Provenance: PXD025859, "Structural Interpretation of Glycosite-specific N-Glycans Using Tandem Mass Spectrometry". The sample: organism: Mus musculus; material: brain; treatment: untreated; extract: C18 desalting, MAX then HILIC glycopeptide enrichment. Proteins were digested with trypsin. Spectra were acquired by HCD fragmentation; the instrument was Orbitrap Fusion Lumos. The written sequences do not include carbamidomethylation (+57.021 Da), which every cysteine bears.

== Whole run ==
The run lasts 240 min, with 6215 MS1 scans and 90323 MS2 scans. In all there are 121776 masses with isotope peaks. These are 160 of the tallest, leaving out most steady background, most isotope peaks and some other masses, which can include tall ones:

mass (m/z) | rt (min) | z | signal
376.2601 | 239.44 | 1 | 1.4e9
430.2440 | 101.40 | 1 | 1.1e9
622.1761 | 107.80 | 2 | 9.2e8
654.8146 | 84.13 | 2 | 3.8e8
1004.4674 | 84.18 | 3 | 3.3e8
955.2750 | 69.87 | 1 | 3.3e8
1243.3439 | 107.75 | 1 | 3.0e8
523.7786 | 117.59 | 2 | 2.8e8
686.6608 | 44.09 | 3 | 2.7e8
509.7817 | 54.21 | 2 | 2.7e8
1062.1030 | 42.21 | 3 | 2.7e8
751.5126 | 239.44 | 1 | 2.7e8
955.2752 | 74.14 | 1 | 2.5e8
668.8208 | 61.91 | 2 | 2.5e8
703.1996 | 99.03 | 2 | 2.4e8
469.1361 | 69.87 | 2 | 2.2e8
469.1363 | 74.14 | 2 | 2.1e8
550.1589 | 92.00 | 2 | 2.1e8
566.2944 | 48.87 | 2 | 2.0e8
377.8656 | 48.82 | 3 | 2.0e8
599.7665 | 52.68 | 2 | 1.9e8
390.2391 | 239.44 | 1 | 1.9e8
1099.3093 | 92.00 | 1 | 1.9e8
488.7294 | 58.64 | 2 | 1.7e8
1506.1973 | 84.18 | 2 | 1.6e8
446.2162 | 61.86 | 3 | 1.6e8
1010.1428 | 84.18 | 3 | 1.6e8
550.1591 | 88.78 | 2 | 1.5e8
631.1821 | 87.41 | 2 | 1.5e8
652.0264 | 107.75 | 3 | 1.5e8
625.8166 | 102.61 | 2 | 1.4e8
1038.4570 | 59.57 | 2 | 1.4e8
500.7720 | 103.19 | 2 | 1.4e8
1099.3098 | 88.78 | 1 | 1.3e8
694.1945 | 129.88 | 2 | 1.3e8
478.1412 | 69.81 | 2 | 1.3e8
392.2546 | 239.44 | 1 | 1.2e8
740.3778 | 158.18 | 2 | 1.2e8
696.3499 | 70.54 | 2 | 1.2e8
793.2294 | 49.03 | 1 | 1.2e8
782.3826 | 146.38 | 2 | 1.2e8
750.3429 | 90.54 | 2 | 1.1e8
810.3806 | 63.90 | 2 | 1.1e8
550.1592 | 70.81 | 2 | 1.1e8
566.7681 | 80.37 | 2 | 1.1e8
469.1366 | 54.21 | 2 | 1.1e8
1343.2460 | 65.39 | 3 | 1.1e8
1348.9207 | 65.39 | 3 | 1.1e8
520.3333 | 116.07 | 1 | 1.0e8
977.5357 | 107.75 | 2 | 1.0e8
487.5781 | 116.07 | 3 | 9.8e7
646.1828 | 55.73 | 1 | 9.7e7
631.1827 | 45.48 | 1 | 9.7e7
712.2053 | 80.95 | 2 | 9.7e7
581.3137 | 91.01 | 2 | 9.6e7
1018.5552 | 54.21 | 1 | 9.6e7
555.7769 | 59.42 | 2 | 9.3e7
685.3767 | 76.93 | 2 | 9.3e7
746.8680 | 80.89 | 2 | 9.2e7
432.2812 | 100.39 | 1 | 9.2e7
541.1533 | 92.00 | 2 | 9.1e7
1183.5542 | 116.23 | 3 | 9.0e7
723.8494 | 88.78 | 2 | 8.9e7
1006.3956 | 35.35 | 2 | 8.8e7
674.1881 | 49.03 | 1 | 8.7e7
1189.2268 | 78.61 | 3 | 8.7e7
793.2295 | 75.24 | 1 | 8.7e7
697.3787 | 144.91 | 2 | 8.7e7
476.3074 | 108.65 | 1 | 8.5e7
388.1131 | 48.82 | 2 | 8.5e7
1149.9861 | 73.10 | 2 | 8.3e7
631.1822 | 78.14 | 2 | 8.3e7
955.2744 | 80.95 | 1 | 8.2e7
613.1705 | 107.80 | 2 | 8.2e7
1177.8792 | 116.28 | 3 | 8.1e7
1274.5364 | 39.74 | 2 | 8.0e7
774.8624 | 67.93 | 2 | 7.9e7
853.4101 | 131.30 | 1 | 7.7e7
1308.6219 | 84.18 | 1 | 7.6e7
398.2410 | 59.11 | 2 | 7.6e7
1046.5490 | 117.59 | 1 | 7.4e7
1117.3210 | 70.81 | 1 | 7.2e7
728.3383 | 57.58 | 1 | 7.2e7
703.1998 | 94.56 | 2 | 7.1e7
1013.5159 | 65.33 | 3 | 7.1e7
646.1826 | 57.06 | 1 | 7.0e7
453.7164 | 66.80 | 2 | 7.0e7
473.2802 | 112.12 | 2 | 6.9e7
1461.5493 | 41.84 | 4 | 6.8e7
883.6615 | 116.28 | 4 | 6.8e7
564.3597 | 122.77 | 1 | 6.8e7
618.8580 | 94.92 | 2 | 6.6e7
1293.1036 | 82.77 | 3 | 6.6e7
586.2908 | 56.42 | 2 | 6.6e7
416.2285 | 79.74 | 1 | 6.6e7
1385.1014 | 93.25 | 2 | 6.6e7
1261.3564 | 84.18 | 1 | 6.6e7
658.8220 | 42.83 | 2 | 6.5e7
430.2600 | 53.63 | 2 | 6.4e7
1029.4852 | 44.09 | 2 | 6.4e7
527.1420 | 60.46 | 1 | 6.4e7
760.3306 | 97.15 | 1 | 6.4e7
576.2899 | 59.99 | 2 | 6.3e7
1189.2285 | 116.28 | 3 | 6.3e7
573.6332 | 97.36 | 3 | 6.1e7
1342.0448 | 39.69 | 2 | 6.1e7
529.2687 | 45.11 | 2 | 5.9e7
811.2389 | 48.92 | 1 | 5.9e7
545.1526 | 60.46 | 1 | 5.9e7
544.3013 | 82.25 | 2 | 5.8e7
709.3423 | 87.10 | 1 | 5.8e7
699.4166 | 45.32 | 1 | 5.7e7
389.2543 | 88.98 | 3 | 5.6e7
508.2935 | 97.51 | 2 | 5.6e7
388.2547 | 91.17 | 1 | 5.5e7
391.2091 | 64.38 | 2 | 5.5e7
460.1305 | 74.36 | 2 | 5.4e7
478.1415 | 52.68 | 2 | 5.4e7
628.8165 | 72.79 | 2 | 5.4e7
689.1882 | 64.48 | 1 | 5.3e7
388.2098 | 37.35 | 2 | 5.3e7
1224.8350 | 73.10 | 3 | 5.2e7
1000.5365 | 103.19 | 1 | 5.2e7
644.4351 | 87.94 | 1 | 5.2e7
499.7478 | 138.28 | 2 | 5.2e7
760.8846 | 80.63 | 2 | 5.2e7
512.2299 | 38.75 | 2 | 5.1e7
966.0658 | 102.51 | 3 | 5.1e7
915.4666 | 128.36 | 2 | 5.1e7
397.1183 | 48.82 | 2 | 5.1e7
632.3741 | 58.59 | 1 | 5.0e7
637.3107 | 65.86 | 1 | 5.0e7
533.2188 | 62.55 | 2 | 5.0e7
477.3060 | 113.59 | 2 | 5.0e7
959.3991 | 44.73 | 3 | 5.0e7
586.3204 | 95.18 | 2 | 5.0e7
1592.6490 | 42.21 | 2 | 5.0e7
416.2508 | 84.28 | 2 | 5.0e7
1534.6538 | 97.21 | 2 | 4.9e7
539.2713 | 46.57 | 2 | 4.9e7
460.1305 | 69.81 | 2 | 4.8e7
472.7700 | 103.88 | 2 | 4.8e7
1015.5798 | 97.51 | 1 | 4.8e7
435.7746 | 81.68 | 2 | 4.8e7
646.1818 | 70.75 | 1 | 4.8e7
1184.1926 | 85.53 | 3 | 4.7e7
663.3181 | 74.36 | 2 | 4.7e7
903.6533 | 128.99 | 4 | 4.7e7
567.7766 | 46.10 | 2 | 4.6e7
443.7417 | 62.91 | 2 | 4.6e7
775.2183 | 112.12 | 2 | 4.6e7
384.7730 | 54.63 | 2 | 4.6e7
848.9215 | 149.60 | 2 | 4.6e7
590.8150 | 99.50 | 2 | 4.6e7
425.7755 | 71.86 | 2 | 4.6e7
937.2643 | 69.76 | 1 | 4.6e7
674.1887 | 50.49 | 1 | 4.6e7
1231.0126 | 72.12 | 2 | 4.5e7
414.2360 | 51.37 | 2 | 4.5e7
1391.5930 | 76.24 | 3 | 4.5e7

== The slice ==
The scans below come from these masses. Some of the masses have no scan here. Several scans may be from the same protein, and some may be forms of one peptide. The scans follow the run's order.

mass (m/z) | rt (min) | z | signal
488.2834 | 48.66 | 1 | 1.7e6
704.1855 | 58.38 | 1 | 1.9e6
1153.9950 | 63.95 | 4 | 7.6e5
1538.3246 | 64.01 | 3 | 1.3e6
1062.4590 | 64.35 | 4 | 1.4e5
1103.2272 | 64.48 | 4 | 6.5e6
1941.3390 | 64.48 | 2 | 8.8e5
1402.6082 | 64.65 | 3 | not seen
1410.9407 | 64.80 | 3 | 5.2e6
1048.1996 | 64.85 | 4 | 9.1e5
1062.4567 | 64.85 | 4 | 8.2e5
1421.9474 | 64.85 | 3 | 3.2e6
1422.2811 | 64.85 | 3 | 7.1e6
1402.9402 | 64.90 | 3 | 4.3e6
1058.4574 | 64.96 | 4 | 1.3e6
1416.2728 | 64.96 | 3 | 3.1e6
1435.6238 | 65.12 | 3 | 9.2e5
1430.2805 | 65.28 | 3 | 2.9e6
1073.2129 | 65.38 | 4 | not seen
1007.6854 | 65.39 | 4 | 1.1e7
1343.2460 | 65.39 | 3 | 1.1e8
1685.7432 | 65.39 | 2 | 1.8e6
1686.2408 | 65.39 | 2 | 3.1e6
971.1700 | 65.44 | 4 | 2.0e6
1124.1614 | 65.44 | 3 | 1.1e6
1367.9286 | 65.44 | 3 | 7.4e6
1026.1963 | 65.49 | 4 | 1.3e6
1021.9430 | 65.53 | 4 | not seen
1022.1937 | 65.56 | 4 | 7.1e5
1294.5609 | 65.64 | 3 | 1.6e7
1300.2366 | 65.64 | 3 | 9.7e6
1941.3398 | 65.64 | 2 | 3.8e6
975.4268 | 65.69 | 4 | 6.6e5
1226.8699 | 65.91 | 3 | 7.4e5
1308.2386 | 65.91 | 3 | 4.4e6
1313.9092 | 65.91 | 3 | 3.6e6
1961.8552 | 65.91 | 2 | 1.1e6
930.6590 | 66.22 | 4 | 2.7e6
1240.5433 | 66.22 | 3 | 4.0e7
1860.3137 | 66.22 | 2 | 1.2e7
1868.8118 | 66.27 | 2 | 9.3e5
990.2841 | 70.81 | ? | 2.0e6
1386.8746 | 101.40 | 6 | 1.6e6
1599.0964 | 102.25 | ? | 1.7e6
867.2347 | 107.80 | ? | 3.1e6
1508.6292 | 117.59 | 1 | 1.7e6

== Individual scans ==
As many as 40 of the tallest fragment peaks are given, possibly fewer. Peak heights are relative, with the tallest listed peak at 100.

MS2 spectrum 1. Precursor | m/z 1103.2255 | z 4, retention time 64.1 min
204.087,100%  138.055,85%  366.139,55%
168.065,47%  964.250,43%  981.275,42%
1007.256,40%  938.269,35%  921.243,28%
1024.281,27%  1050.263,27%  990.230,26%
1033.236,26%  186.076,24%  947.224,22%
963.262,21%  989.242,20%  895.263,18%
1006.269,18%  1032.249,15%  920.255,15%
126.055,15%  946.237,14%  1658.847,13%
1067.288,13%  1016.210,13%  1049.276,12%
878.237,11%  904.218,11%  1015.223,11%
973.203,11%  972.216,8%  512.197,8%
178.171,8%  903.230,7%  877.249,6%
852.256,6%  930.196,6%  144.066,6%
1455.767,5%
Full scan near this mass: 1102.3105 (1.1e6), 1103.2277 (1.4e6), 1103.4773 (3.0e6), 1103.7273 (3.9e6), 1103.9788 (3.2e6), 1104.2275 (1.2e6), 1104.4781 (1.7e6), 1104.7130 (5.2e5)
Candidate sequences: unassigned

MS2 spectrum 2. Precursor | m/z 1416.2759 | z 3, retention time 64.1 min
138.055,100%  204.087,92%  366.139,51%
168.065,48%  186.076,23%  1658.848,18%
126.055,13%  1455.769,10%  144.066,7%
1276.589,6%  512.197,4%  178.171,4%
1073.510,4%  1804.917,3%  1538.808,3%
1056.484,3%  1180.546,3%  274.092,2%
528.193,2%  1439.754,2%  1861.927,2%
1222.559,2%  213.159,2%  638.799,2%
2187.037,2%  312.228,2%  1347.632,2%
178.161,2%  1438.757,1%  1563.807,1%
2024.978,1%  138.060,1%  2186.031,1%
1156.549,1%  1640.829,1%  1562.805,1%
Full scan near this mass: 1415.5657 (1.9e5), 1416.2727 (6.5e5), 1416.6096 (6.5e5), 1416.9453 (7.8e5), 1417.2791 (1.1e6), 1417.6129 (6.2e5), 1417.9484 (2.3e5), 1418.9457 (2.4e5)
Candidate sequences: {"VLVAPPSEEANTTK, glycosylated (about 2791 Da of glycan, composition uncertain)": "good"}
Ion assignments:
ox HexNAc fragment	138.055
ox HexNAc fragment	144.066
ox HexNAc-2H2O	168.065
ox HexNAc-H2O	186.076
ox HexNAc	204.087
b2	213.159
b3	312.228
ox HexHexNAc	366.139
ox HexHexNAcFuc	512.197
ox Hex2HexNAc	528.193
y10-NH3	1056.484
y10	1073.510
Y0	1455.769
Y1	1658.848
Y1+Fuc	1804.917
Y2	1861.927
Y4	2186.031
Y4 isotope	2187.037

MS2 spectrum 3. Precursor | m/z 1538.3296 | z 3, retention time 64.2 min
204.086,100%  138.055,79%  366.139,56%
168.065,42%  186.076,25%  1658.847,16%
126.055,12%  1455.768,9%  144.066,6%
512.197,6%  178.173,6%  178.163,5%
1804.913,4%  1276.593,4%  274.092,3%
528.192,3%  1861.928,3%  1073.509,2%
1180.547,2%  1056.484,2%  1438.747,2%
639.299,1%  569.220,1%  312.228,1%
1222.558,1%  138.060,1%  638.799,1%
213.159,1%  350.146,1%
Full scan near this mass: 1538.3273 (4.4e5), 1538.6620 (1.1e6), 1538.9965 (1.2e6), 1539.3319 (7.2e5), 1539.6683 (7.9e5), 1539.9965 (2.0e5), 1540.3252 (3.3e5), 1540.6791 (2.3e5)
Candidate sequences: {"VLVAPPSEEANTTK plus an N-glycan near 3156 Da; its composition is open, taking the precursor as the M+1 isotope peak": "good"}
Ion assignments:
ox HexNAc fragment	138.055
ox HexNAc fragment	144.066
ox HexNAc-2H2O	168.065
ox HexNAc-H2O	186.076
ox HexNAc	204.086
b2	213.159
b3	312.228
ox HexHexNAc	366.139
ox HexHexNAcFuc	512.197
ox Hex2HexNAc	528.192
y10-NH3	1056.484
y10	1073.509
Y0	1455.768
Y1	1658.847
Y1+Fuc	1804.913
Y2	1861.928

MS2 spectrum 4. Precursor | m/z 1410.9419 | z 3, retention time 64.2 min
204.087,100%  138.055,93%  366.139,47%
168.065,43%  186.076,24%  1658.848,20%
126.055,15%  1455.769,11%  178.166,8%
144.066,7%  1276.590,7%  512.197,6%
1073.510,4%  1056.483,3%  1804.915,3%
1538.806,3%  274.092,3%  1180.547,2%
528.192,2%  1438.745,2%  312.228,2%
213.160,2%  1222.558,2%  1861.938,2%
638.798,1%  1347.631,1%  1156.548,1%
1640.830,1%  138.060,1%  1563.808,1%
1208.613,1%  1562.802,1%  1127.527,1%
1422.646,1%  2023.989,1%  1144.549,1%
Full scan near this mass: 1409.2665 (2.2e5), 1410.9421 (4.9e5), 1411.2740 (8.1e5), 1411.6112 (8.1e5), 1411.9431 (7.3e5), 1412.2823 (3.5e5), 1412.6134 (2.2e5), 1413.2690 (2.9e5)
Candidate sequences: {"VLVAPPSEEANTTK plus an N-glycan near 2774 Da; its composition is open, taking the precursor as the M+1 isotope peak": "good"}
Ion assignments:
ox HexNAc fragment	138.055
ox HexNAc fragment	144.066
ox HexNAc-2H2O	168.065
ox HexNAc-H2O	186.076
ox HexNAc	204.087
b2	213.160
ox NeuAc-H2O	274.092
b3	312.228
ox HexHexNAc	366.139
ox HexHexNAcFuc	512.197
ox Hex2HexNAc	528.192
y10-NH3	1056.483
y10	1073.510
y11-NH3	1127.527
y11	1144.549
b12	1208.613
Y0	1455.769
Y1	1658.848
Y1+Fuc	1804.915
Y2	1861.938
Y3	2023.989

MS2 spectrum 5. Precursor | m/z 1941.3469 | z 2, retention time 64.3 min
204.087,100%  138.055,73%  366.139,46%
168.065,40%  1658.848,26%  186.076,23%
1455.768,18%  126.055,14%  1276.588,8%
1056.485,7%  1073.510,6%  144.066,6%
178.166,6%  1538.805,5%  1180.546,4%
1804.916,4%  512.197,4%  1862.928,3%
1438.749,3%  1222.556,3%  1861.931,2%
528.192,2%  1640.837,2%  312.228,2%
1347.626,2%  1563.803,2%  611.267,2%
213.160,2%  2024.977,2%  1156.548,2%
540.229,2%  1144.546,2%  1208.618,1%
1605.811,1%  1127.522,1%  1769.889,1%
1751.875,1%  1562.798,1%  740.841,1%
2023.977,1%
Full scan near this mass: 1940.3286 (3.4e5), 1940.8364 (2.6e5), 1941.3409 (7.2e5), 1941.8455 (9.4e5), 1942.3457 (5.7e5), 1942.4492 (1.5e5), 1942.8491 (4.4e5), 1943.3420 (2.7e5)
Candidate sequences: {"VLVAPPSEEANTTK carrying about 2426 Da of N-glycan of unsettled composition": "good"}
Ion assignments:
ox HexNAc fragment	138.055
ox HexNAc fragment	144.066
ox HexNAc-2H2O	168.065
ox HexNAc-H2O	186.076
ox HexNAc	204.087
b2	213.160
b3	312.228
ox HexHexNAc	366.139
ox HexHexNAcFuc	512.197
ox Hex2HexNAc	528.192
internal PPSEE	540.229
internal PPSEEA	611.267
y10-NH3	1056.485
y10	1073.510
y11-NH3	1127.522
y11	1144.546
b12	1208.618
Y0	1455.768
Y1	1658.848
Y1+Fuc	1804.916
Y2	1861.931
Y2 isotope	1862.928
Y3	2023.977
Y3 isotope	2024.977

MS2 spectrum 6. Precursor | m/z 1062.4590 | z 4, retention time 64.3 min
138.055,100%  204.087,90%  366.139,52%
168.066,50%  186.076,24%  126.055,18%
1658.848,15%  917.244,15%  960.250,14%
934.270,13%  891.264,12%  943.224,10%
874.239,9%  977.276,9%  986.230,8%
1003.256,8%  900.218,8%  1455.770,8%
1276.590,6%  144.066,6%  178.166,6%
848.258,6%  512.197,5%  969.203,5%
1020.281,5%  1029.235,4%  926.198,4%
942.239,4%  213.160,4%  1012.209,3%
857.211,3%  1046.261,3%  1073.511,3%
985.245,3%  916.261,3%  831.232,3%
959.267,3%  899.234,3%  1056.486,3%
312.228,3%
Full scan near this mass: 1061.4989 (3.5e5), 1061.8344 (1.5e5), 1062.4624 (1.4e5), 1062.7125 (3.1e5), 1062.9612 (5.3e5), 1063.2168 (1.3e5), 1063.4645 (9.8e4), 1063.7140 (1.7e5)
Candidate sequences: {"VLVAPPSEEANTTK carrying about 2791 Da of N-glycan of unsettled composition": "good"}
Ion assignments:
ox HexNAc fragment	138.055
ox HexNAc fragment	144.066
ox HexNAc-2H2O	168.066
ox HexNAc-H2O	186.076
ox HexNAc	204.087
b2	213.160
b3	312.228
ox HexHexNAc	366.139
ox HexHexNAcFuc	512.197
y10-NH3	1056.486
y10	1073.511
Y0	1455.770
Y1	1658.848

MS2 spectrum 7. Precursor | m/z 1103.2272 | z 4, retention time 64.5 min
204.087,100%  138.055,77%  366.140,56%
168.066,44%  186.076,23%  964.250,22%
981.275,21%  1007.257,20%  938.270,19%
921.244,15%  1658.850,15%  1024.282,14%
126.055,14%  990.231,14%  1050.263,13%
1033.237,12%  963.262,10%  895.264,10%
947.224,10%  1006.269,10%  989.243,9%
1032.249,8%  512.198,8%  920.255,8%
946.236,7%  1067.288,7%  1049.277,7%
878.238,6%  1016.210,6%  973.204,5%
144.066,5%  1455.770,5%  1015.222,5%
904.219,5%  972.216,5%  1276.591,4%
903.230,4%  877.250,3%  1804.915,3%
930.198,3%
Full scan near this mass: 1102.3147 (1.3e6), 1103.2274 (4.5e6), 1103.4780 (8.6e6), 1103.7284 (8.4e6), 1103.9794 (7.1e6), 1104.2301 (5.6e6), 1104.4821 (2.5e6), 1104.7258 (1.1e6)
Candidate sequences: no peptide assigned

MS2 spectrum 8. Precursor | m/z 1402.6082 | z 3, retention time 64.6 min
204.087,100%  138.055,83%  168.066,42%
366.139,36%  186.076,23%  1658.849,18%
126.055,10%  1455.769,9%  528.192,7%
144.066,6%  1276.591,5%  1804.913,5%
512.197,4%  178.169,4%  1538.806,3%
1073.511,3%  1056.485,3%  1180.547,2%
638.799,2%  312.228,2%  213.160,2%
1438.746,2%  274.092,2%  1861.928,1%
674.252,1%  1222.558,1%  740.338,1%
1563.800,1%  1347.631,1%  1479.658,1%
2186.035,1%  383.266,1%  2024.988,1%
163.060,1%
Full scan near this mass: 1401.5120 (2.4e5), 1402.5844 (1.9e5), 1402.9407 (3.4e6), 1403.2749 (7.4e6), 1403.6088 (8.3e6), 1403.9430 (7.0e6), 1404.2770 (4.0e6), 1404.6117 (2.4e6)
Candidate sequences: {"VLVAPPSEEANTTK carrying about 2750 Da of N-glycan of unsettled composition": "good"}
Ion assignments:
ox HexNAc fragment	138.055
ox HexNAc fragment	144.066
ox HexNAc-2H2O	168.066
ox HexNAc-H2O	186.076
ox HexNAc	204.087
b2	213.160
b3	312.228
ox HexHexNAc	366.139
b4	383.266
ox HexHexNAcFuc	512.197
ox Hex2HexNAc	528.192
y10-NH3	1056.485
y10	1073.511
Y0	1455.769
Y1	1658.849
Y1+Fuc	1804.913
Y2	1861.928
Y4	2186.035

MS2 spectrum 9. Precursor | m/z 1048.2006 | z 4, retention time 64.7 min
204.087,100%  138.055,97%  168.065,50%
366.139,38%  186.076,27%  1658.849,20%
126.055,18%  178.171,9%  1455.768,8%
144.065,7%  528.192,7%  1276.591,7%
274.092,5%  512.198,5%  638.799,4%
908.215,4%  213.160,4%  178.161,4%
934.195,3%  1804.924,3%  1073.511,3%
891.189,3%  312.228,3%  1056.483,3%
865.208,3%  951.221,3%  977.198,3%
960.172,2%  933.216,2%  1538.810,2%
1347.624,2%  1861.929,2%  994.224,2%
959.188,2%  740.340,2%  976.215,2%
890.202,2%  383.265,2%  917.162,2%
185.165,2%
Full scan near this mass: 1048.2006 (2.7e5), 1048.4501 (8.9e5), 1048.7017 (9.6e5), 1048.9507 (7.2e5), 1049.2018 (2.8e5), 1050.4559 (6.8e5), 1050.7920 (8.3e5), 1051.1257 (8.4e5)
Candidate sequences: {"VLVAPPSEEANTTK carrying about 2733 Da of N-glycan of unsettled composition, taking the precursor as the M+1 isotope peak": "good"}
Ion assignments:
ox HexNAc fragment	138.055
ox HexNAc fragment	144.065
ox HexNAc-2H2O	168.065
a2	185.165
ox HexNAc-H2O	186.076
ox HexNAc	204.087
b2	213.160
ox NeuAc-H2O	274.092
b3	312.228
ox HexHexNAc	366.139
b4	383.265
ox HexHexNAcFuc	512.198
ox Hex2HexNAc	528.192
y10-NH3	1056.483
y10	1073.511
Y0	1455.768
Y1	1658.849
Y1+Fuc	1804.924
Y2	1861.929

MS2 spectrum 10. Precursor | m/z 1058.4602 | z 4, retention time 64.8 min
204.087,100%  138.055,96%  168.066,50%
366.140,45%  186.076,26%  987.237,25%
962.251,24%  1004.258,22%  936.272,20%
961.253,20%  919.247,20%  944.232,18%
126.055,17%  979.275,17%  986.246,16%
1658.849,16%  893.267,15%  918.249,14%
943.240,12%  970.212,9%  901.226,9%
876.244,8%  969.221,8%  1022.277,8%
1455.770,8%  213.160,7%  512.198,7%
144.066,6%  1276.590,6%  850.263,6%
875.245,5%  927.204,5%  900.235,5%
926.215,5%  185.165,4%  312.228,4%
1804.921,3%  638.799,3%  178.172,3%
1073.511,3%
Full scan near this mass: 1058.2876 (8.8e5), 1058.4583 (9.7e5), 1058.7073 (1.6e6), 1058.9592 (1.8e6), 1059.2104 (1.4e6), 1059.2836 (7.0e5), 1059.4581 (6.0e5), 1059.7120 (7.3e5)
Candidate sequences: {"VLVAPPSEEANTTK carrying about 2774 Da of N-glycan of unsettled composition, taking the precursor as the M+1 isotope peak": "good"}
Ion assignments:
ox HexNAc fragment	138.055
ox HexNAc fragment	144.066
ox HexNAc-2H2O	168.066
a2	185.165
ox HexNAc-H2O	186.076
ox HexNAc	204.087
b2	213.160
b3	312.228
ox HexHexNAc	366.140
ox HexHexNAcFuc	512.198
y10	1073.511
Y0	1455.770
Y1	1658.849
Y1+Fuc	1804.921

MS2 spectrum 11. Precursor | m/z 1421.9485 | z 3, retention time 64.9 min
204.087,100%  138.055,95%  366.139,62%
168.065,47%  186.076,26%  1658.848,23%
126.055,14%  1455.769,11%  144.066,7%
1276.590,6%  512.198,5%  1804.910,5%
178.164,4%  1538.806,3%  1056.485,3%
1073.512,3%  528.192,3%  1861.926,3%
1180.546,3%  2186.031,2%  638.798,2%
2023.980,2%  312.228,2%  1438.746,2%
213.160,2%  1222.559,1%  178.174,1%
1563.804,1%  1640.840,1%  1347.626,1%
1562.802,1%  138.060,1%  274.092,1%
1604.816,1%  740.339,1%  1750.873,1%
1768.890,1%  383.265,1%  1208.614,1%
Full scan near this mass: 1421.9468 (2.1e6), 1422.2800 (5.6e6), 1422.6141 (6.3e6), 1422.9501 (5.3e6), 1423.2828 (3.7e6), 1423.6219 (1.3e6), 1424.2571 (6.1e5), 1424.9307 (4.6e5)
Candidate sequences: {"VLVAPPSEEANTTK, glycosylated (about 2807 Da of glycan, composition uncertain), taking the precursor as the M+1 isotope peak": "good"}
Ion assignments:
ox HexNAc fragment	138.055
ox HexNAc fragment	144.066
ox HexNAc-2H2O	168.065
ox HexNAc-H2O	186.076
ox HexNAc	204.087
b2	213.160
b3	312.228
ox HexHexNAc	366.139
b4	383.265
ox HexHexNAcFuc	512.198
ox Hex2HexNAc	528.192
y10-NH3	1056.485
y10	1073.512
b12	1208.614
Y0	1455.769
Y1	1658.848
Y1+Fuc	1804.910
Y2	1861.926
Y3	2023.980
Y4	2186.031

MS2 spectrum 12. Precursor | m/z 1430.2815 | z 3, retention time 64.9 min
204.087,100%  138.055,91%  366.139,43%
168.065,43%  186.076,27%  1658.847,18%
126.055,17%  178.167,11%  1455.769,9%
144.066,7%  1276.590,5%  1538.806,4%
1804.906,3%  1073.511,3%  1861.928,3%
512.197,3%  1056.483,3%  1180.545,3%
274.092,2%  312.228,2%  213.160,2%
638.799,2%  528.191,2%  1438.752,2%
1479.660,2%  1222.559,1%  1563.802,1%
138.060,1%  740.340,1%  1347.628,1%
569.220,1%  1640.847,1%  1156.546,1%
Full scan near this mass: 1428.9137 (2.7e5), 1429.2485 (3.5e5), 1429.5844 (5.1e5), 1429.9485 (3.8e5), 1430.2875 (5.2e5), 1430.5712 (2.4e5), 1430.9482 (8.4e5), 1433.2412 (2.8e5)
Candidate sequences: {"VLVAPPSEEANTTK plus an N-glycan near 2832 Da; its composition is open, taking the precursor as the M+1 isotope peak": "good"}
Ion assignments:
ox HexNAc fragment	138.055
ox HexNAc fragment	144.066
ox HexNAc-2H2O	168.065
ox HexNAc-H2O	186.076
ox HexNAc	204.087
b2	213.160
b3	312.228
ox HexHexNAc	366.139
ox HexHexNAcFuc	512.197
ox Hex2HexNAc	528.191
y10-NH3	1056.483
y10	1073.511
Y0	1455.769
Y1	1658.847
Y1+Fuc	1804.906
Y2	1861.928

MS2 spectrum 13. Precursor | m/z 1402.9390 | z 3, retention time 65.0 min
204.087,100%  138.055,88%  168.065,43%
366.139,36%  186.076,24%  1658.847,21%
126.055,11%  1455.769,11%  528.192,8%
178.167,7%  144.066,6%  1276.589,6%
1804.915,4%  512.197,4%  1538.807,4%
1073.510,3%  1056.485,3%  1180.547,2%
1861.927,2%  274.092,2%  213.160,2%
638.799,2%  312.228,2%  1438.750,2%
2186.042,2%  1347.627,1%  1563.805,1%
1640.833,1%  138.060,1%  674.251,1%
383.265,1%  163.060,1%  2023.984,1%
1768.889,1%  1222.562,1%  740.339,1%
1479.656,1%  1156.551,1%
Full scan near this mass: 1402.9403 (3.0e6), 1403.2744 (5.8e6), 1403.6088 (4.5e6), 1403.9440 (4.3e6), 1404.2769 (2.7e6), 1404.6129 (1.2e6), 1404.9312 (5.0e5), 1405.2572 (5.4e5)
Candidate sequences: {"VLVAPPSEEANTTK carrying about 2750 Da of N-glycan of unsettled composition, taking the precursor as the M+1 isotope peak": "good"}
Ion assignments:
ox HexNAc fragment	138.055
ox HexNAc fragment	144.066
ox HexNAc-2H2O	168.065
ox HexNAc-H2O	186.076
ox HexNAc	204.087
b2	213.160
b3	312.228
ox HexHexNAc	366.139
b4	383.265
ox HexHexNAcFuc	512.197
ox Hex2HexNAc	528.192
y10-NH3	1056.485
y10	1073.510
Y0	1455.769
Y1	1658.847
Y1+Fuc	1804.915
Y2	1861.927
Y3	2023.984
Y4	2186.042

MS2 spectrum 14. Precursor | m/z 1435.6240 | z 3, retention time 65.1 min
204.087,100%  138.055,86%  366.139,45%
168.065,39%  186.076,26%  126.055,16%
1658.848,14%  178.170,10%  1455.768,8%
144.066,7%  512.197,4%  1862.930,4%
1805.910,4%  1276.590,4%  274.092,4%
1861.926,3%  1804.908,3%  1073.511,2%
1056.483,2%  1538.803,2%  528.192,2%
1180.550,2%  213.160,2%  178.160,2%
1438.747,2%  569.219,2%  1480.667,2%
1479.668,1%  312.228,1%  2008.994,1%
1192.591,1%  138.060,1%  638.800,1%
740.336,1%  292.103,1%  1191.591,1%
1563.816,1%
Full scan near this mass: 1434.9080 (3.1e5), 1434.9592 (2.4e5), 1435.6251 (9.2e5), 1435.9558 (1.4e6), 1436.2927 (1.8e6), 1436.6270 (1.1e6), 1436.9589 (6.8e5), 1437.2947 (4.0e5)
Candidate sequences: {"VLVAPPSEEANTTK with an N-glycan of about 2848 Da, composition not settled, taking the precursor as the M+1 isotope peak": "good"}
Ion assignments:
ox HexNAc fragment	138.055
ox HexNAc fragment	144.066
ox HexNAc-2H2O	168.065
ox HexNAc-H2O	186.076
ox HexNAc	204.087
b2	213.160
b3	312.228
ox HexHexNAc	366.139
ox HexHexNAcFuc	512.197
ox Hex2HexNAc	528.192
y10-NH3	1056.483
y10	1073.511
b12-NH3	1191.591
b12-NH3 isotope	1192.591
Y0	1455.768
Y1	1658.848
Y1+Fuc	1804.908
Y1+Fuc isotope	1805.910
Y2	1861.926
Y2 isotope	1862.930

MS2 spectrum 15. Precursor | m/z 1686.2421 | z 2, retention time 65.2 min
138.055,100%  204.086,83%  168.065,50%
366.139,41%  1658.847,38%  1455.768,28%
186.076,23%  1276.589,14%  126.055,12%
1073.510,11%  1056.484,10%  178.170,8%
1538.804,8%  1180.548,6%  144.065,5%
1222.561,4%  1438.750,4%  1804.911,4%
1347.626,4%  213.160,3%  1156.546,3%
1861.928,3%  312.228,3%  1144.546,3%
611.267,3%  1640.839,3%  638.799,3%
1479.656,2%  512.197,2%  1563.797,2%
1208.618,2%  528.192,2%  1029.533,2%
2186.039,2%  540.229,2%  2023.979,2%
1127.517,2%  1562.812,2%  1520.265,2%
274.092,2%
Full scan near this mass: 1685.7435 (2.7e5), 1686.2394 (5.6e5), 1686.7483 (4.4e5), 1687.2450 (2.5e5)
Candidate sequences: {"VLVAPPSEEANTTK carrying about 1915 Da of N-glycan of unsettled composition, taking the precursor as the M+1 isotope peak": "good"}
Ion assignments:
ox HexNAc fragment	138.055
ox HexNAc fragment	144.065
ox HexNAc-2H2O	168.065
ox HexNAc-H2O	186.076
ox HexNAc	204.086
b2	213.160
b3	312.228
ox HexHexNAc	366.139
ox HexHexNAcFuc	512.197
ox Hex2HexNAc	528.192
internal PPSEE	540.229
internal PPSEEA	611.267
y10-NH3	1056.484
y10	1073.510
y11-NH3	1127.517
y11	1144.546
b12	1208.618
Y0	1455.768
Y1	1658.847
Y1+Fuc	1804.911
Y2	1861.928
Y3	2023.979
Y4	2186.039

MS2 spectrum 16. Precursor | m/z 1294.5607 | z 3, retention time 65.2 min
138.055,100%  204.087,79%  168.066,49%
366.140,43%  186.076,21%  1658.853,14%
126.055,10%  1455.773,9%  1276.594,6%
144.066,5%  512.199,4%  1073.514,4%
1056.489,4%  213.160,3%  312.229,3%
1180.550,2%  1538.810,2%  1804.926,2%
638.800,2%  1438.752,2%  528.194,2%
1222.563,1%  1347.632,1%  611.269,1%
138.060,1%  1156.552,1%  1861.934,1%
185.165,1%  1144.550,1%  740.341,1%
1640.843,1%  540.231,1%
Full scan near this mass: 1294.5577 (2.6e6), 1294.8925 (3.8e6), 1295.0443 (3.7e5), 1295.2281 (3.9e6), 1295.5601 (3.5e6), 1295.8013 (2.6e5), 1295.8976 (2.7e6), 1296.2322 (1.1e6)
Candidate sequences: {"VLVAPPSEEANTTK, glycosylated (about 2426 Da of glycan, composition uncertain)": "good"}
Ion assignments:
ox HexNAc fragment	138.055
ox HexNAc fragment	144.066
ox HexNAc-2H2O	168.066
a2	185.165
ox HexNAc-H2O	186.076
ox HexNAc	204.087
b2	213.160
b3	312.229
ox HexHexNAc	366.140
ox HexHexNAcFuc	512.199
ox Hex2HexNAc	528.194
internal PPSEE	540.231
internal PPSEEA	611.269
y10-NH3	1056.489
y10	1073.514
y11	1144.550
Y0	1455.773
Y1	1658.853
Y1+Fuc	1804.926
Y2	1861.934

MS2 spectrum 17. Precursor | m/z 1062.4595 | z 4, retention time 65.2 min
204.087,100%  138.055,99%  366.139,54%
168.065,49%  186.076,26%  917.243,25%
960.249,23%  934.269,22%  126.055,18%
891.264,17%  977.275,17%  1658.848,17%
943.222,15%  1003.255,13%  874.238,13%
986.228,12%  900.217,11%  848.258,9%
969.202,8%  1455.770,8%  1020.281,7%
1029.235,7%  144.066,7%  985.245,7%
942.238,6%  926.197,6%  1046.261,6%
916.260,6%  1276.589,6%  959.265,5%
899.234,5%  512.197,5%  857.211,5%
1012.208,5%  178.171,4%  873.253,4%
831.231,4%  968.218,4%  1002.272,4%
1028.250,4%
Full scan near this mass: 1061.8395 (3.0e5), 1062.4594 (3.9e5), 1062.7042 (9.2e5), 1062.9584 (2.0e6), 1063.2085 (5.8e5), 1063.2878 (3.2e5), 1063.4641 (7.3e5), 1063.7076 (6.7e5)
Candidate sequences: unassigned

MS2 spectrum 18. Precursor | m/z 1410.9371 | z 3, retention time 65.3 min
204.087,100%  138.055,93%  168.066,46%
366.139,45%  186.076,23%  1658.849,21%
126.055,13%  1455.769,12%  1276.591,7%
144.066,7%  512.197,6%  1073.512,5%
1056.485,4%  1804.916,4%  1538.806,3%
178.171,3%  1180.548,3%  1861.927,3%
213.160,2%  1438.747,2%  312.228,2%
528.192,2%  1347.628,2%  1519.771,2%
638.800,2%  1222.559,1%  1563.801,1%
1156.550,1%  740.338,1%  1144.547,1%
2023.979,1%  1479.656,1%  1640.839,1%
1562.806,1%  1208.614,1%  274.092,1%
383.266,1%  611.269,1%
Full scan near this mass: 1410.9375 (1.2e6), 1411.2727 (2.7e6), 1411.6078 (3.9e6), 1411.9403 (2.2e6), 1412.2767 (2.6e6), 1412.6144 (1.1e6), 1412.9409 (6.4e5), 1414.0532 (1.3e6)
Candidate sequences: {"VLVAPPSEEANTTK with an N-glycan of about 2774 Da, composition not settled, taking the precursor as the M+1 isotope peak": "good"}
Ion assignments:
ox HexNAc fragment	138.055
ox HexNAc fragment	144.066
ox HexNAc-2H2O	168.066
ox HexNAc-H2O	186.076
ox HexNAc	204.087
b2	213.160
ox NeuAc-H2O	274.092
b3	312.228
ox HexHexNAc	366.139
b4	383.266
ox HexHexNAcFuc	512.197
ox Hex2HexNAc	528.192
internal PPSEEA	611.269
y10-NH3	1056.485
y10	1073.512
y11	1144.547
b12	1208.614
Y0	1455.769
Y1	1658.849
Y1+Fuc	1804.916
Y2	1861.927
Y3	2023.979

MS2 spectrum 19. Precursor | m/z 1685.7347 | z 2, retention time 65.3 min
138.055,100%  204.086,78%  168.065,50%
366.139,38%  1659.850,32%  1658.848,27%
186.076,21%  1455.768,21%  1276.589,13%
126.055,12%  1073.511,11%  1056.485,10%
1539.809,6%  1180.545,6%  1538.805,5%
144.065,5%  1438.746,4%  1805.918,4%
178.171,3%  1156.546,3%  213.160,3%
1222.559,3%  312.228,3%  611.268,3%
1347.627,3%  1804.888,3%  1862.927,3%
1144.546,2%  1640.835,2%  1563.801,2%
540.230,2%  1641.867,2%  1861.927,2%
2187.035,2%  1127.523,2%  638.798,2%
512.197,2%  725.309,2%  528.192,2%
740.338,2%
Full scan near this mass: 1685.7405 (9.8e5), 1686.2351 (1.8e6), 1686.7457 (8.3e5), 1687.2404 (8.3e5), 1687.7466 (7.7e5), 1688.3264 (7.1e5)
Candidate sequences: {"VLVAPPSEEANTTK with an N-glycan of about 1915 Da, composition not settled": "good"}
Ion assignments:
ox HexNAc fragment	138.055
ox HexNAc fragment	144.065
ox HexNAc-2H2O	168.065
ox HexNAc-H2O	186.076
ox HexNAc	204.086
b2	213.160
b3	312.228
ox HexHexNAc	366.139
ox HexHexNAcFuc	512.197
ox Hex2HexNAc	528.192
internal PPSEE	540.230
internal PPSEEA	611.268
y10-NH3	1056.485
y10	1073.511
y11-NH3	1127.523
y11	1144.546
Y0	1455.768
Y1	1658.848
Y1 isotope	1659.850
Y1+Fuc	1804.888
Y2	1861.927
Y2 isotope	1862.927

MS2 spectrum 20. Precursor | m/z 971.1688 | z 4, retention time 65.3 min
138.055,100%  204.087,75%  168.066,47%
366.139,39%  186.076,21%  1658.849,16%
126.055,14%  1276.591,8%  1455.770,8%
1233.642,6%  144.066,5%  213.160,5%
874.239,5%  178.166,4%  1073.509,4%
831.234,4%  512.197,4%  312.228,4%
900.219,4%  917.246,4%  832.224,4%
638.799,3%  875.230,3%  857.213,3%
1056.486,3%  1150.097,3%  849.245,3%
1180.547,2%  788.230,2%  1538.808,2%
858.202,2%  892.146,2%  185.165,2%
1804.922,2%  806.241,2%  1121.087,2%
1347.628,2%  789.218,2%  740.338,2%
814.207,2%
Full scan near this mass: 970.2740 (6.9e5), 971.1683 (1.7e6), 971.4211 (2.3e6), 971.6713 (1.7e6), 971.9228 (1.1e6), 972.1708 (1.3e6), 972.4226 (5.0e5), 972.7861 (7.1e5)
Candidate sequences: {"VLVAPPSEEANTTK carrying about 2426 Da of N-glycan of unsettled composition": "good"}
Ion assignments:
ox HexNAc fragment	138.055
ox HexNAc fragment	144.066
ox HexNAc-2H2O	168.066
a2	185.165
ox HexNAc-H2O	186.076
ox HexNAc	204.087
b2	213.160
b3	312.228
ox HexHexNAc	366.139
ox HexHexNAcFuc	512.197
y10-NH3	1056.486
y10	1073.509
Y0	1455.770
Y1	1658.849
Y1+Fuc	1804.922

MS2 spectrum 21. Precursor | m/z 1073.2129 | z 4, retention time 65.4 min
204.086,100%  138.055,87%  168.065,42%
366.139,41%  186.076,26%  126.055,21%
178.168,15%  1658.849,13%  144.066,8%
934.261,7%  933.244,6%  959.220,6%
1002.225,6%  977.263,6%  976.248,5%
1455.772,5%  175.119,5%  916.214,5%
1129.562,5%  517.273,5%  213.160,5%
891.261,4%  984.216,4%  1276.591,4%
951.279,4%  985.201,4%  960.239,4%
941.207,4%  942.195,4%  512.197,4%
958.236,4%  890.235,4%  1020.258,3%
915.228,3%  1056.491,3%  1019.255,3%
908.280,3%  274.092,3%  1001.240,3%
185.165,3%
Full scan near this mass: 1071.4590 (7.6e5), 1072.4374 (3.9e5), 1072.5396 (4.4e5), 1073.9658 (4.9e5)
Candidate sequences: not identified

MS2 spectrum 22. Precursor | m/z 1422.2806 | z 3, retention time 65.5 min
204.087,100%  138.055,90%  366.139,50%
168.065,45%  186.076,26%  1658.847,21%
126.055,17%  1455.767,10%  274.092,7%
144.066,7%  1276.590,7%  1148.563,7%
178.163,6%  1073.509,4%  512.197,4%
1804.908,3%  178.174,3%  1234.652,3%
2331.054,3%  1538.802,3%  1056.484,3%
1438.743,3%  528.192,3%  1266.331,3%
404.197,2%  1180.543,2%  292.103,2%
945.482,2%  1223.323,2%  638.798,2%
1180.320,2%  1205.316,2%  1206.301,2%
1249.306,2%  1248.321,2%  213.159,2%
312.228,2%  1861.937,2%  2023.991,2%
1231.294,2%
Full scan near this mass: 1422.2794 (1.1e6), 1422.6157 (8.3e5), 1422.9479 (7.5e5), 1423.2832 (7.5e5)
Candidate sequences: {"VLVAPPSEEANTTK carrying about 2807 Da of N-glycan of unsettled composition, taking the precursor as the M+2 isotope peak": "good"}
Ion assignments:
ox HexNAc fragment	138.055
ox HexNAc fragment	144.066
ox HexNAc-2H2O	168.065
ox HexNAc-H2O	186.076
ox HexNAc	204.087
b2	213.159
b3	312.228
ox HexHexNAc	366.139
ox HexHexNAcFuc	512.197
ox Hex2HexNAc	528.192
y10-NH3	1056.484
y10	1073.509
Y0	1455.767
Y1	1658.847
Y1+Fuc	1804.908
Y2	1861.937
Y3	2023.991

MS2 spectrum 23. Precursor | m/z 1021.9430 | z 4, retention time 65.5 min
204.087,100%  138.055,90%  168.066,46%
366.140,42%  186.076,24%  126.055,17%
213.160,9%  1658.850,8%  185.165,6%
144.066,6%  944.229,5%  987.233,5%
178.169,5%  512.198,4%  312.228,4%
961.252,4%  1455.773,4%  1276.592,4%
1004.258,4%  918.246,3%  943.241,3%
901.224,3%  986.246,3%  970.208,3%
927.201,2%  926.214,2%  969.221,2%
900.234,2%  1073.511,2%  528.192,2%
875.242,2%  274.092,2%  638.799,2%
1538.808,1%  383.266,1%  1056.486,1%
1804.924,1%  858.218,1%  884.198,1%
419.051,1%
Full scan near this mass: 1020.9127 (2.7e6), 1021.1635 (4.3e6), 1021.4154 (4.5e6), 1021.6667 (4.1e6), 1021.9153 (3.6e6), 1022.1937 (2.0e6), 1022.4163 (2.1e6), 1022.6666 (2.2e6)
Candidate sequences: {"VLVAPPSEEANTTK with an N-glycan of about 2629 Da, composition not settled": "good"}
Ion assignments:
ox HexNAc fragment	138.055
ox HexNAc fragment	144.066
ox HexNAc-2H2O	168.066
a2	185.165
ox HexNAc-H2O	186.076
ox HexNAc	204.087
b2	213.160
b3	312.228
ox HexHexNAc	366.140
b4	383.266
ox HexHexNAcFuc	512.198
ox Hex2HexNAc	528.192
y10-NH3	1056.486
y10	1073.511
Y0	1455.773
Y1	1658.850
Y1+Fuc	1804.924

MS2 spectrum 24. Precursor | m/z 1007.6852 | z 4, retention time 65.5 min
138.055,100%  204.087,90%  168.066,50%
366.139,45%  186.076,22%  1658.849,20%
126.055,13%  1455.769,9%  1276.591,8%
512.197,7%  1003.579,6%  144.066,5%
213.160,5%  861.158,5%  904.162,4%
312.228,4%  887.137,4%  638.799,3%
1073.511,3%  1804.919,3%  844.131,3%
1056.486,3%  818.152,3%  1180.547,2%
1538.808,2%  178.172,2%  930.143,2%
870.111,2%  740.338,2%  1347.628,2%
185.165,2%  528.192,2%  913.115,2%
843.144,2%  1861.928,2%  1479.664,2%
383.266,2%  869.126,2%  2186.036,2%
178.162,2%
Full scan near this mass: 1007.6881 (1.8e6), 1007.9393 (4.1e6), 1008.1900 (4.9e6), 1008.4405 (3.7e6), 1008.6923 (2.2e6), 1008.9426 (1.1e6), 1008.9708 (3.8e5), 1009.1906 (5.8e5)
Candidate sequences: {"VLVAPPSEEANTTK, glycosylated (about 2571 Da of glycan, composition uncertain), taking the precursor as the M+1 isotope peak": "good"}
Ion assignments:
ox HexNAc fragment	138.055
ox HexNAc fragment	144.066
ox HexNAc-2H2O	168.066
a2	185.165
ox HexNAc-H2O	186.076
ox HexNAc	204.087
b2	213.160
b3	312.228
ox HexHexNAc	366.139
b4	383.266
ox HexHexNAcFuc	512.197
ox Hex2HexNAc	528.192
y10-NH3	1056.486
y10	1073.511
Y0	1455.769
Y1	1658.849
Y1+Fuc	1804.919
Y2	1861.928
Y4	2186.036

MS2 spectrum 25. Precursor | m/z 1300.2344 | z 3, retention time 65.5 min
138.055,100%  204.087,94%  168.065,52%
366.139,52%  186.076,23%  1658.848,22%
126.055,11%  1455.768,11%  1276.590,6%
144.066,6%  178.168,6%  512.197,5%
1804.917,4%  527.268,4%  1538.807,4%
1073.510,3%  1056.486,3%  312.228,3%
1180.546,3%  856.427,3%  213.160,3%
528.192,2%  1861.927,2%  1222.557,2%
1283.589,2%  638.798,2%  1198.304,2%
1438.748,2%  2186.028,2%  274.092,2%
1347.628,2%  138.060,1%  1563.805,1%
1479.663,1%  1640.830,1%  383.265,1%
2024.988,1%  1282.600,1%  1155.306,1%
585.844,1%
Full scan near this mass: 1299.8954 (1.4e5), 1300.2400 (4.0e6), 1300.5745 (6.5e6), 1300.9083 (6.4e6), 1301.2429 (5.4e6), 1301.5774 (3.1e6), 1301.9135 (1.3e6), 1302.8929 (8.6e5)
Candidate sequences: {"VLVAPPSEEANTTK, glycosylated (about 2442 Da of glycan, composition uncertain), taking the precursor as the M+1 isotope peak": "good"}
Ion assignments:
ox HexNAc fragment	138.055
ox HexNAc fragment	144.066
ox HexNAc-2H2O	168.065
ox HexNAc-H2O	186.076
ox HexNAc	204.087
b2	213.160
b3	312.228
ox HexHexNAc	366.139
b4	383.265
ox HexHexNAcFuc	512.197
ox Hex2HexNAc	528.192
y10-NH3	1056.486
y10	1073.510
Y0	1455.768
Y1	1658.848
Y1+Fuc	1804.917
Y2	1861.927
Y4	2186.028

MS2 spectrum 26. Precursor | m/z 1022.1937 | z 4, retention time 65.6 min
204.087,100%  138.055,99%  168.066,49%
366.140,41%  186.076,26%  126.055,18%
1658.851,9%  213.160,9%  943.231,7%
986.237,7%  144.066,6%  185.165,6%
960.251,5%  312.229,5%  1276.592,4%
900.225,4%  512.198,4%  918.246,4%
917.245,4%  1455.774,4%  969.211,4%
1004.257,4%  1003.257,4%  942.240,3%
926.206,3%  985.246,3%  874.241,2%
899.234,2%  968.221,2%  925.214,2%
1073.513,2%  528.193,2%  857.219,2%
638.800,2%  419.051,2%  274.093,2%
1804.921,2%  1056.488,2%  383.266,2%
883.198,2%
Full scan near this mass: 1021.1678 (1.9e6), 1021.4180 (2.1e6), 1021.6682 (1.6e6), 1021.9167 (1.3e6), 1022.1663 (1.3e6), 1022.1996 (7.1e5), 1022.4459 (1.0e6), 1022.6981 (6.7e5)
Candidate sequences: {"VLVAPPSEEANTTK, glycosylated (about 2629 Da of glycan, composition uncertain), taking the precursor as the M+1 isotope peak": "good"}
Ion assignments:
ox HexNAc fragment	138.055
ox HexNAc fragment	144.066
ox HexNAc-2H2O	168.066
a2	185.165
ox HexNAc-H2O	186.076
ox HexNAc	204.087
b2	213.160
b3	312.229
ox HexHexNAc	366.140
b4	383.266
ox HexHexNAcFuc	512.198
ox Hex2HexNAc	528.193
y10-NH3	1056.488
y10	1073.513
Y0	1455.774
Y1	1658.851
Y1+Fuc	1804.921

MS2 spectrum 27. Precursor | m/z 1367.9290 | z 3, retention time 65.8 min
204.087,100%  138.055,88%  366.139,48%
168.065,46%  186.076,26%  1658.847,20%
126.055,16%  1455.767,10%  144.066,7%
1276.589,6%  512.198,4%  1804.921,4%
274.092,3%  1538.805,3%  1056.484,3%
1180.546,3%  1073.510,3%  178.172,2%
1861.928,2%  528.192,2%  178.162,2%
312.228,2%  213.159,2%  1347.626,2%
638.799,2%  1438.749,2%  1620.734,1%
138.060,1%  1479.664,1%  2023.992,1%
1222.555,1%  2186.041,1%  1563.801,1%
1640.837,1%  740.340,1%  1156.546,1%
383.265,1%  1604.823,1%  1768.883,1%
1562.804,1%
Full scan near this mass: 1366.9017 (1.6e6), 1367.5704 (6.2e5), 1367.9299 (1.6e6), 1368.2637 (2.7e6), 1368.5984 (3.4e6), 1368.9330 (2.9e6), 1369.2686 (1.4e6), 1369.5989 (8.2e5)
Candidate sequences: {"VLVAPPSEEANTTK with an N-glycan of about 2645 Da, composition not settled, taking the precursor as the M+1 isotope peak": "good"}
Ion assignments:
ox HexNAc fragment	138.055
ox HexNAc fragment	144.066
ox HexNAc-2H2O	168.065
ox HexNAc-H2O	186.076
ox HexNAc	204.087
b2	213.159
b3	312.228
ox HexHexNAc	366.139
b4	383.265
ox HexHexNAcFuc	512.198
ox Hex2HexNAc	528.192
y10-NH3	1056.484
y10	1073.510
Y0	1455.767
Y1	1658.847
Y1+Fuc	1804.921
Y2	1861.928
Y3	2023.992
Y4	2186.041

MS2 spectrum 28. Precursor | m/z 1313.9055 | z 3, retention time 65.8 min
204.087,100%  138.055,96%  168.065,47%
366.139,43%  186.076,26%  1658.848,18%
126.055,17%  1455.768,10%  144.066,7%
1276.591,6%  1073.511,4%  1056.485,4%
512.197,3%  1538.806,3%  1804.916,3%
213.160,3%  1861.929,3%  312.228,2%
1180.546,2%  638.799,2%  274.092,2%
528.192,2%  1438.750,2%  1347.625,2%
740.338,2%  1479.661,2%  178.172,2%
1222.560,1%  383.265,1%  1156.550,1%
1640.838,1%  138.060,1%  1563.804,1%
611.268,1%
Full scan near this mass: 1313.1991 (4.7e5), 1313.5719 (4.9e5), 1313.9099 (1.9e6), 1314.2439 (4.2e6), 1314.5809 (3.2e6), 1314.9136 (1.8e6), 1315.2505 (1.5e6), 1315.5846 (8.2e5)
Candidate sequences: {"VLVAPPSEEANTTK, glycosylated (about 2483 Da of glycan, composition uncertain), taking the precursor as the M+1 isotope peak": "good"}
Ion assignments:
ox HexNAc fragment	138.055
ox HexNAc fragment	144.066
ox HexNAc-2H2O	168.065
ox HexNAc-H2O	186.076
ox HexNAc	204.087
b2	213.160
b3	312.228
ox HexHexNAc	366.139
b4	383.265
ox HexHexNAcFuc	512.197
ox Hex2HexNAc	528.192
internal PPSEEA	611.268
y10-NH3	1056.485
y10	1073.511
Y0	1455.768
Y1	1658.848
Y1+Fuc	1804.916
Y2	1861.929

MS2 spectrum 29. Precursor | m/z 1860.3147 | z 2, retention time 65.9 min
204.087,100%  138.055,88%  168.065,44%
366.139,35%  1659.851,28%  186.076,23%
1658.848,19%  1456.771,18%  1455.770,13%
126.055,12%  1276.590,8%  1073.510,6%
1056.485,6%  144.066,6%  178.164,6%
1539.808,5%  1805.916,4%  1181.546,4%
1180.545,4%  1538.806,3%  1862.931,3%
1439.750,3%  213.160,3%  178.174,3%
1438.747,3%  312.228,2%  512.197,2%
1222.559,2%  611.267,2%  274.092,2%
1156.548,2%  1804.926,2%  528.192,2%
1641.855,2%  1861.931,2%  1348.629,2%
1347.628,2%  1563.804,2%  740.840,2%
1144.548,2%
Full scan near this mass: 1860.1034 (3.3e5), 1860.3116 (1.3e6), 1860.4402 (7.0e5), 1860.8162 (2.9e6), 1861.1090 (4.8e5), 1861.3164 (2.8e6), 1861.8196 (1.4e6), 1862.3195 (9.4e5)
Candidate sequences: {"VLVAPPSEEANTTK, glycosylated (about 2264 Da of glycan, composition uncertain)": "good"}
Ion assignments:
ox HexNAc fragment	138.055
ox HexNAc fragment	144.066
ox HexNAc-2H2O	168.065
ox HexNAc-H2O	186.076
ox HexNAc	204.087
b2	213.160
b3	312.228
ox HexHexNAc	366.139
ox HexHexNAcFuc	512.197
ox Hex2HexNAc	528.192
internal PPSEEA	611.267
y10-NH3	1056.485
y10	1073.510
y11	1144.548
Y0	1455.770
Y0 isotope	1456.771
Y1	1658.848
Y1 isotope	1659.851
Y1+Fuc	1804.926
Y1+Fuc isotope	1805.916
Y2	1861.931
Y2 isotope	1862.931

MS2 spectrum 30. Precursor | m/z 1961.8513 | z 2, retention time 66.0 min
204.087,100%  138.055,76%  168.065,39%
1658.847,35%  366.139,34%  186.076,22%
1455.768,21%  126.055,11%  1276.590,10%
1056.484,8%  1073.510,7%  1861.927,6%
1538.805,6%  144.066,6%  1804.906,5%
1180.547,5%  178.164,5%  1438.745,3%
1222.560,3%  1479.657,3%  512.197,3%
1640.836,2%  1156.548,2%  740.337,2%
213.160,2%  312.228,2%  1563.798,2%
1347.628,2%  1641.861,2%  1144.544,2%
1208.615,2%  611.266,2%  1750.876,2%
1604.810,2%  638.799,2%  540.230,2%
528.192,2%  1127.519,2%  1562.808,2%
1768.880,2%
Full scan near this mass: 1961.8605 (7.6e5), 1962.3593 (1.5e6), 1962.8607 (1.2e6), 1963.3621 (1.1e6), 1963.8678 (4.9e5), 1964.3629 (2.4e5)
Candidate sequences: {"VLVAPPSEEANTTK carrying about 2467 Da of N-glycan of unsettled composition": "good"}
Ion assignments:
ox HexNAc fragment	138.055
ox HexNAc fragment	144.066
ox HexNAc-2H2O	168.065
ox HexNAc-H2O	186.076
ox HexNAc	204.087
b2	213.160
b3	312.228
ox HexHexNAc	366.139
ox HexHexNAcFuc	512.197
ox Hex2HexNAc	528.192
internal PPSEE	540.230
internal PPSEEA	611.266
y10-NH3	1056.484
y10	1073.510
y11-NH3	1127.519
y11	1144.544
b12	1208.615
Y0	1455.768
Y1	1658.847
Y1+Fuc	1804.906
Y2	1861.927

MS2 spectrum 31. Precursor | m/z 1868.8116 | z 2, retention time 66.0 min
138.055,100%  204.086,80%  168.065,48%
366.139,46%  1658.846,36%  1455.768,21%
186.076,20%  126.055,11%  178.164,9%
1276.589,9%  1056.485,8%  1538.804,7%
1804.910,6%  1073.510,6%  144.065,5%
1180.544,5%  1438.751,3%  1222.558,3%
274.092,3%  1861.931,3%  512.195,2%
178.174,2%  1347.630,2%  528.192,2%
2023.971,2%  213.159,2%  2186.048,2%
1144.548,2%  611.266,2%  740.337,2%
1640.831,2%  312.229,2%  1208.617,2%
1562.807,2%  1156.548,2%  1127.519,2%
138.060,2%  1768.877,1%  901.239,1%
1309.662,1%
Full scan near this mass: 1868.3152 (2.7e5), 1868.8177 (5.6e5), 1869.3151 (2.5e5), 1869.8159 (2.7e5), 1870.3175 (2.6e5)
Candidate sequences: {"VLVAPPSEEANTTK, glycosylated (about 2280 Da of glycan, composition uncertain), taking the precursor as the M+1 isotope peak": "good"}
Ion assignments:
ox HexNAc fragment	138.055
ox HexNAc fragment	144.065
ox HexNAc-2H2O	168.065
ox HexNAc-H2O	186.076
ox HexNAc	204.086
b2	213.159
b3	312.229
ox HexHexNAc	366.139
ox HexHexNAcFuc	512.195
ox Hex2HexNAc	528.192
internal PPSEEA	611.266
y10-NH3	1056.485
y10	1073.510
y11-NH3	1127.519
y11	1144.548
b12	1208.617
b13	1309.662
Y0	1455.768
Y1	1658.846
Y1+Fuc	1804.910
Y2	1861.931
Y3	2023.971
Y4	2186.048

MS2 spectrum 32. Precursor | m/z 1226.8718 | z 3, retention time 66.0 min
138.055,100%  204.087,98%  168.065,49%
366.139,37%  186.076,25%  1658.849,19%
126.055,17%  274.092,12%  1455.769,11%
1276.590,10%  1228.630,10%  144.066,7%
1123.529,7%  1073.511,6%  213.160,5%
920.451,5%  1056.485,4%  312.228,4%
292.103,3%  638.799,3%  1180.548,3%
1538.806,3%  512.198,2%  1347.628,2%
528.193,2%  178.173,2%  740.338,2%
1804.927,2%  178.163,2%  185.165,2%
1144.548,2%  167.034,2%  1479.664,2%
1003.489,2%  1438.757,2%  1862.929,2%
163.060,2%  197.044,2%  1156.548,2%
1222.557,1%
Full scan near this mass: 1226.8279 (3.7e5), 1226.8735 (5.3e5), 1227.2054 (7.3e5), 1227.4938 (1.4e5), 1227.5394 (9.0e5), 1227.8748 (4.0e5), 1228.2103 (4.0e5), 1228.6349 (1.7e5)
Candidate sequences: {"VLVAPPSEEANTTK plus an N-glycan near 2223 Da; its composition is open": "good"}
Ion assignments:
ox HexNAc fragment	138.055
ox HexNAc fragment	144.066
ox HexNAc-2H2O	168.065
a2	185.165
ox HexNAc-H2O	186.076
ox HexNAc	204.087
b2	213.160
b3	312.228
ox HexHexNAc	366.139
ox HexHexNAcFuc	512.198
ox Hex2HexNAc	528.193
y10-NH3	1056.485
y10	1073.511
y11	1144.548
Y0	1455.769
Y1	1658.849
Y1+Fuc	1804.927

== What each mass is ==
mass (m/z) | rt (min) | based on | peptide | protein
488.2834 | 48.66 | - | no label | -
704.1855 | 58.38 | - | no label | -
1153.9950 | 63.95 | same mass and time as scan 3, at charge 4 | VLVAPPSEEANTTK, glycosylated (about 3156 Da of glycan, composition uncertain), taking the precursor as the M+1 isotope peak | Slc1a2
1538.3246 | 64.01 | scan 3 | VLVAPPSEEANTTK, glycosylated (about 3156 Da of glycan, composition uncertain), taking the precursor as the M+1 isotope peak | Slc1a2
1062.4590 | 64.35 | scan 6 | VLVAPPSEEANTTK with an N-glycan of about 2791 Da, composition not settled | Slc1a2
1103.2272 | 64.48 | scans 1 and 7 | no label | -
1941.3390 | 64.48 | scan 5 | VLVAPPSEEANTTK, glycosylated (about 2426 Da of glycan, composition uncertain) | Slc1a2
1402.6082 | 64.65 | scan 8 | VLVAPPSEEANTTK plus an N-glycan near 2750 Da; its composition is open | Slc1a2
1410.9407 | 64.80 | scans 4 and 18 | VLVAPPSEEANTTK with an N-glycan of about 2774 Da, composition not settled, taking the precursor as the M+1 isotope peak | Slc1a2
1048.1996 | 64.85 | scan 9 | VLVAPPSEEANTTK plus an N-glycan near 2733 Da; its composition is open, taking the precursor as the M+1 isotope peak | Slc1a2
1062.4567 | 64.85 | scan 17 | no label | -
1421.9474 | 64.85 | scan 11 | VLVAPPSEEANTTK with an N-glycan of about 2807 Da, composition not settled, taking the precursor as the M+1 isotope peak | Slc1a2
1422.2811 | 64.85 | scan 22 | VLVAPPSEEANTTK with an N-glycan of about 2807 Da, composition not settled, taking the precursor as the M+2 isotope peak | Slc1a2
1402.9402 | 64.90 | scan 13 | VLVAPPSEEANTTK, glycosylated (about 2750 Da of glycan, composition uncertain), taking the precursor as the M+1 isotope peak | Slc1a2
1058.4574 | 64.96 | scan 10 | VLVAPPSEEANTTK with an N-glycan of about 2774 Da, composition not settled, taking the precursor as the M+1 isotope peak | Slc1a2
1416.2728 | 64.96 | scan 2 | VLVAPPSEEANTTK, glycosylated (about 2791 Da of glycan, composition uncertain) | Slc1a2
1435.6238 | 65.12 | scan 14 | VLVAPPSEEANTTK carrying about 2848 Da of N-glycan of unsettled composition, taking the precursor as the M+1 isotope peak | Slc1a2
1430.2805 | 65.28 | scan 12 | VLVAPPSEEANTTK with an N-glycan of about 2832 Da, composition not settled, taking the precursor as the M+1 isotope peak | Slc1a2
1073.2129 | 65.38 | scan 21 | no label | -
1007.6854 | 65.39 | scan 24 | VLVAPPSEEANTTK carrying about 2571 Da of N-glycan of unsettled composition, taking the precursor as the M+1 isotope peak | Slc1a2
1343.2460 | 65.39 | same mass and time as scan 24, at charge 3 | VLVAPPSEEANTTK carrying about 2571 Da of N-glycan of unsettled composition, taking the precursor as the M+1 isotope peak | Slc1a2
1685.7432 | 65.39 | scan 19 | VLVAPPSEEANTTK, glycosylated (about 1915 Da of glycan, composition uncertain) | Slc1a2
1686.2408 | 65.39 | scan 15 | VLVAPPSEEANTTK with an N-glycan of about 1915 Da, composition not settled, taking the precursor as the M+1 isotope peak | Slc1a2
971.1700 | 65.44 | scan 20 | VLVAPPSEEANTTK, glycosylated (about 2426 Da of glycan, composition uncertain) | Slc1a2
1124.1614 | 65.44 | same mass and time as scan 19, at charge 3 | VLVAPPSEEANTTK, glycosylated (about 1915 Da of glycan, composition uncertain) | Slc1a2
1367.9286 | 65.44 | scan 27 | VLVAPPSEEANTTK carrying about 2645 Da of N-glycan of unsettled composition, taking the precursor as the M+1 isotope peak | Slc1a2
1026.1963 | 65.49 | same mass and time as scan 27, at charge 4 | VLVAPPSEEANTTK carrying about 2645 Da of N-glycan of unsettled composition, taking the precursor as the M+1 isotope peak | Slc1a2
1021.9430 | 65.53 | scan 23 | VLVAPPSEEANTTK plus an N-glycan near 2629 Da; its composition is open | Slc1a2
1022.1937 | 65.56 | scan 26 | VLVAPPSEEANTTK with an N-glycan of about 2629 Da, composition not settled, taking the precursor as the M+1 isotope peak | Slc1a2
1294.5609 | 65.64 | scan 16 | VLVAPPSEEANTTK carrying about 2426 Da of N-glycan of unsettled composition | Slc1a2
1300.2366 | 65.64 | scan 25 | VLVAPPSEEANTTK with an N-glycan of about 2442 Da, composition not settled, taking the precursor as the M+1 isotope peak | Slc1a2
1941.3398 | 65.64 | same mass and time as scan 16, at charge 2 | VLVAPPSEEANTTK plus an N-glycan near 2426 Da; its composition is open | Slc1a2
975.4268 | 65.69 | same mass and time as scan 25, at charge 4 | VLVAPPSEEANTTK carrying about 2442 Da of N-glycan of unsettled composition, taking the precursor as the M+1 isotope peak | Slc1a2
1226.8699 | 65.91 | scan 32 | VLVAPPSEEANTTK, glycosylated (about 2223 Da of glycan, composition uncertain) | Slc1a2
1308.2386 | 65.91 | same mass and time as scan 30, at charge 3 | VLVAPPSEEANTTK, glycosylated (about 2467 Da of glycan, composition uncertain) | Slc1a2
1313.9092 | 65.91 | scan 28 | VLVAPPSEEANTTK, glycosylated (about 2483 Da of glycan, composition uncertain), taking the precursor as the M+1 isotope peak | Slc1a2
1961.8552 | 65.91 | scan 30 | VLVAPPSEEANTTK with an N-glycan of about 2467 Da, composition not settled | Slc1a2
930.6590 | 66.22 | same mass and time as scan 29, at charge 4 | VLVAPPSEEANTTK plus an N-glycan near 2264 Da; its composition is open | Slc1a2
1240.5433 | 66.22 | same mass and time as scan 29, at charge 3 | VLVAPPSEEANTTK plus an N-glycan near 2264 Da; its composition is open | Slc1a2
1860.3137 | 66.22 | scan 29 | VLVAPPSEEANTTK, glycosylated (about 2264 Da of glycan, composition uncertain) | Slc1a2
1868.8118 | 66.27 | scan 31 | VLVAPPSEEANTTK carrying about 2280 Da of N-glycan of unsettled composition, taking the precursor as the M+1 isotope peak | Slc1a2
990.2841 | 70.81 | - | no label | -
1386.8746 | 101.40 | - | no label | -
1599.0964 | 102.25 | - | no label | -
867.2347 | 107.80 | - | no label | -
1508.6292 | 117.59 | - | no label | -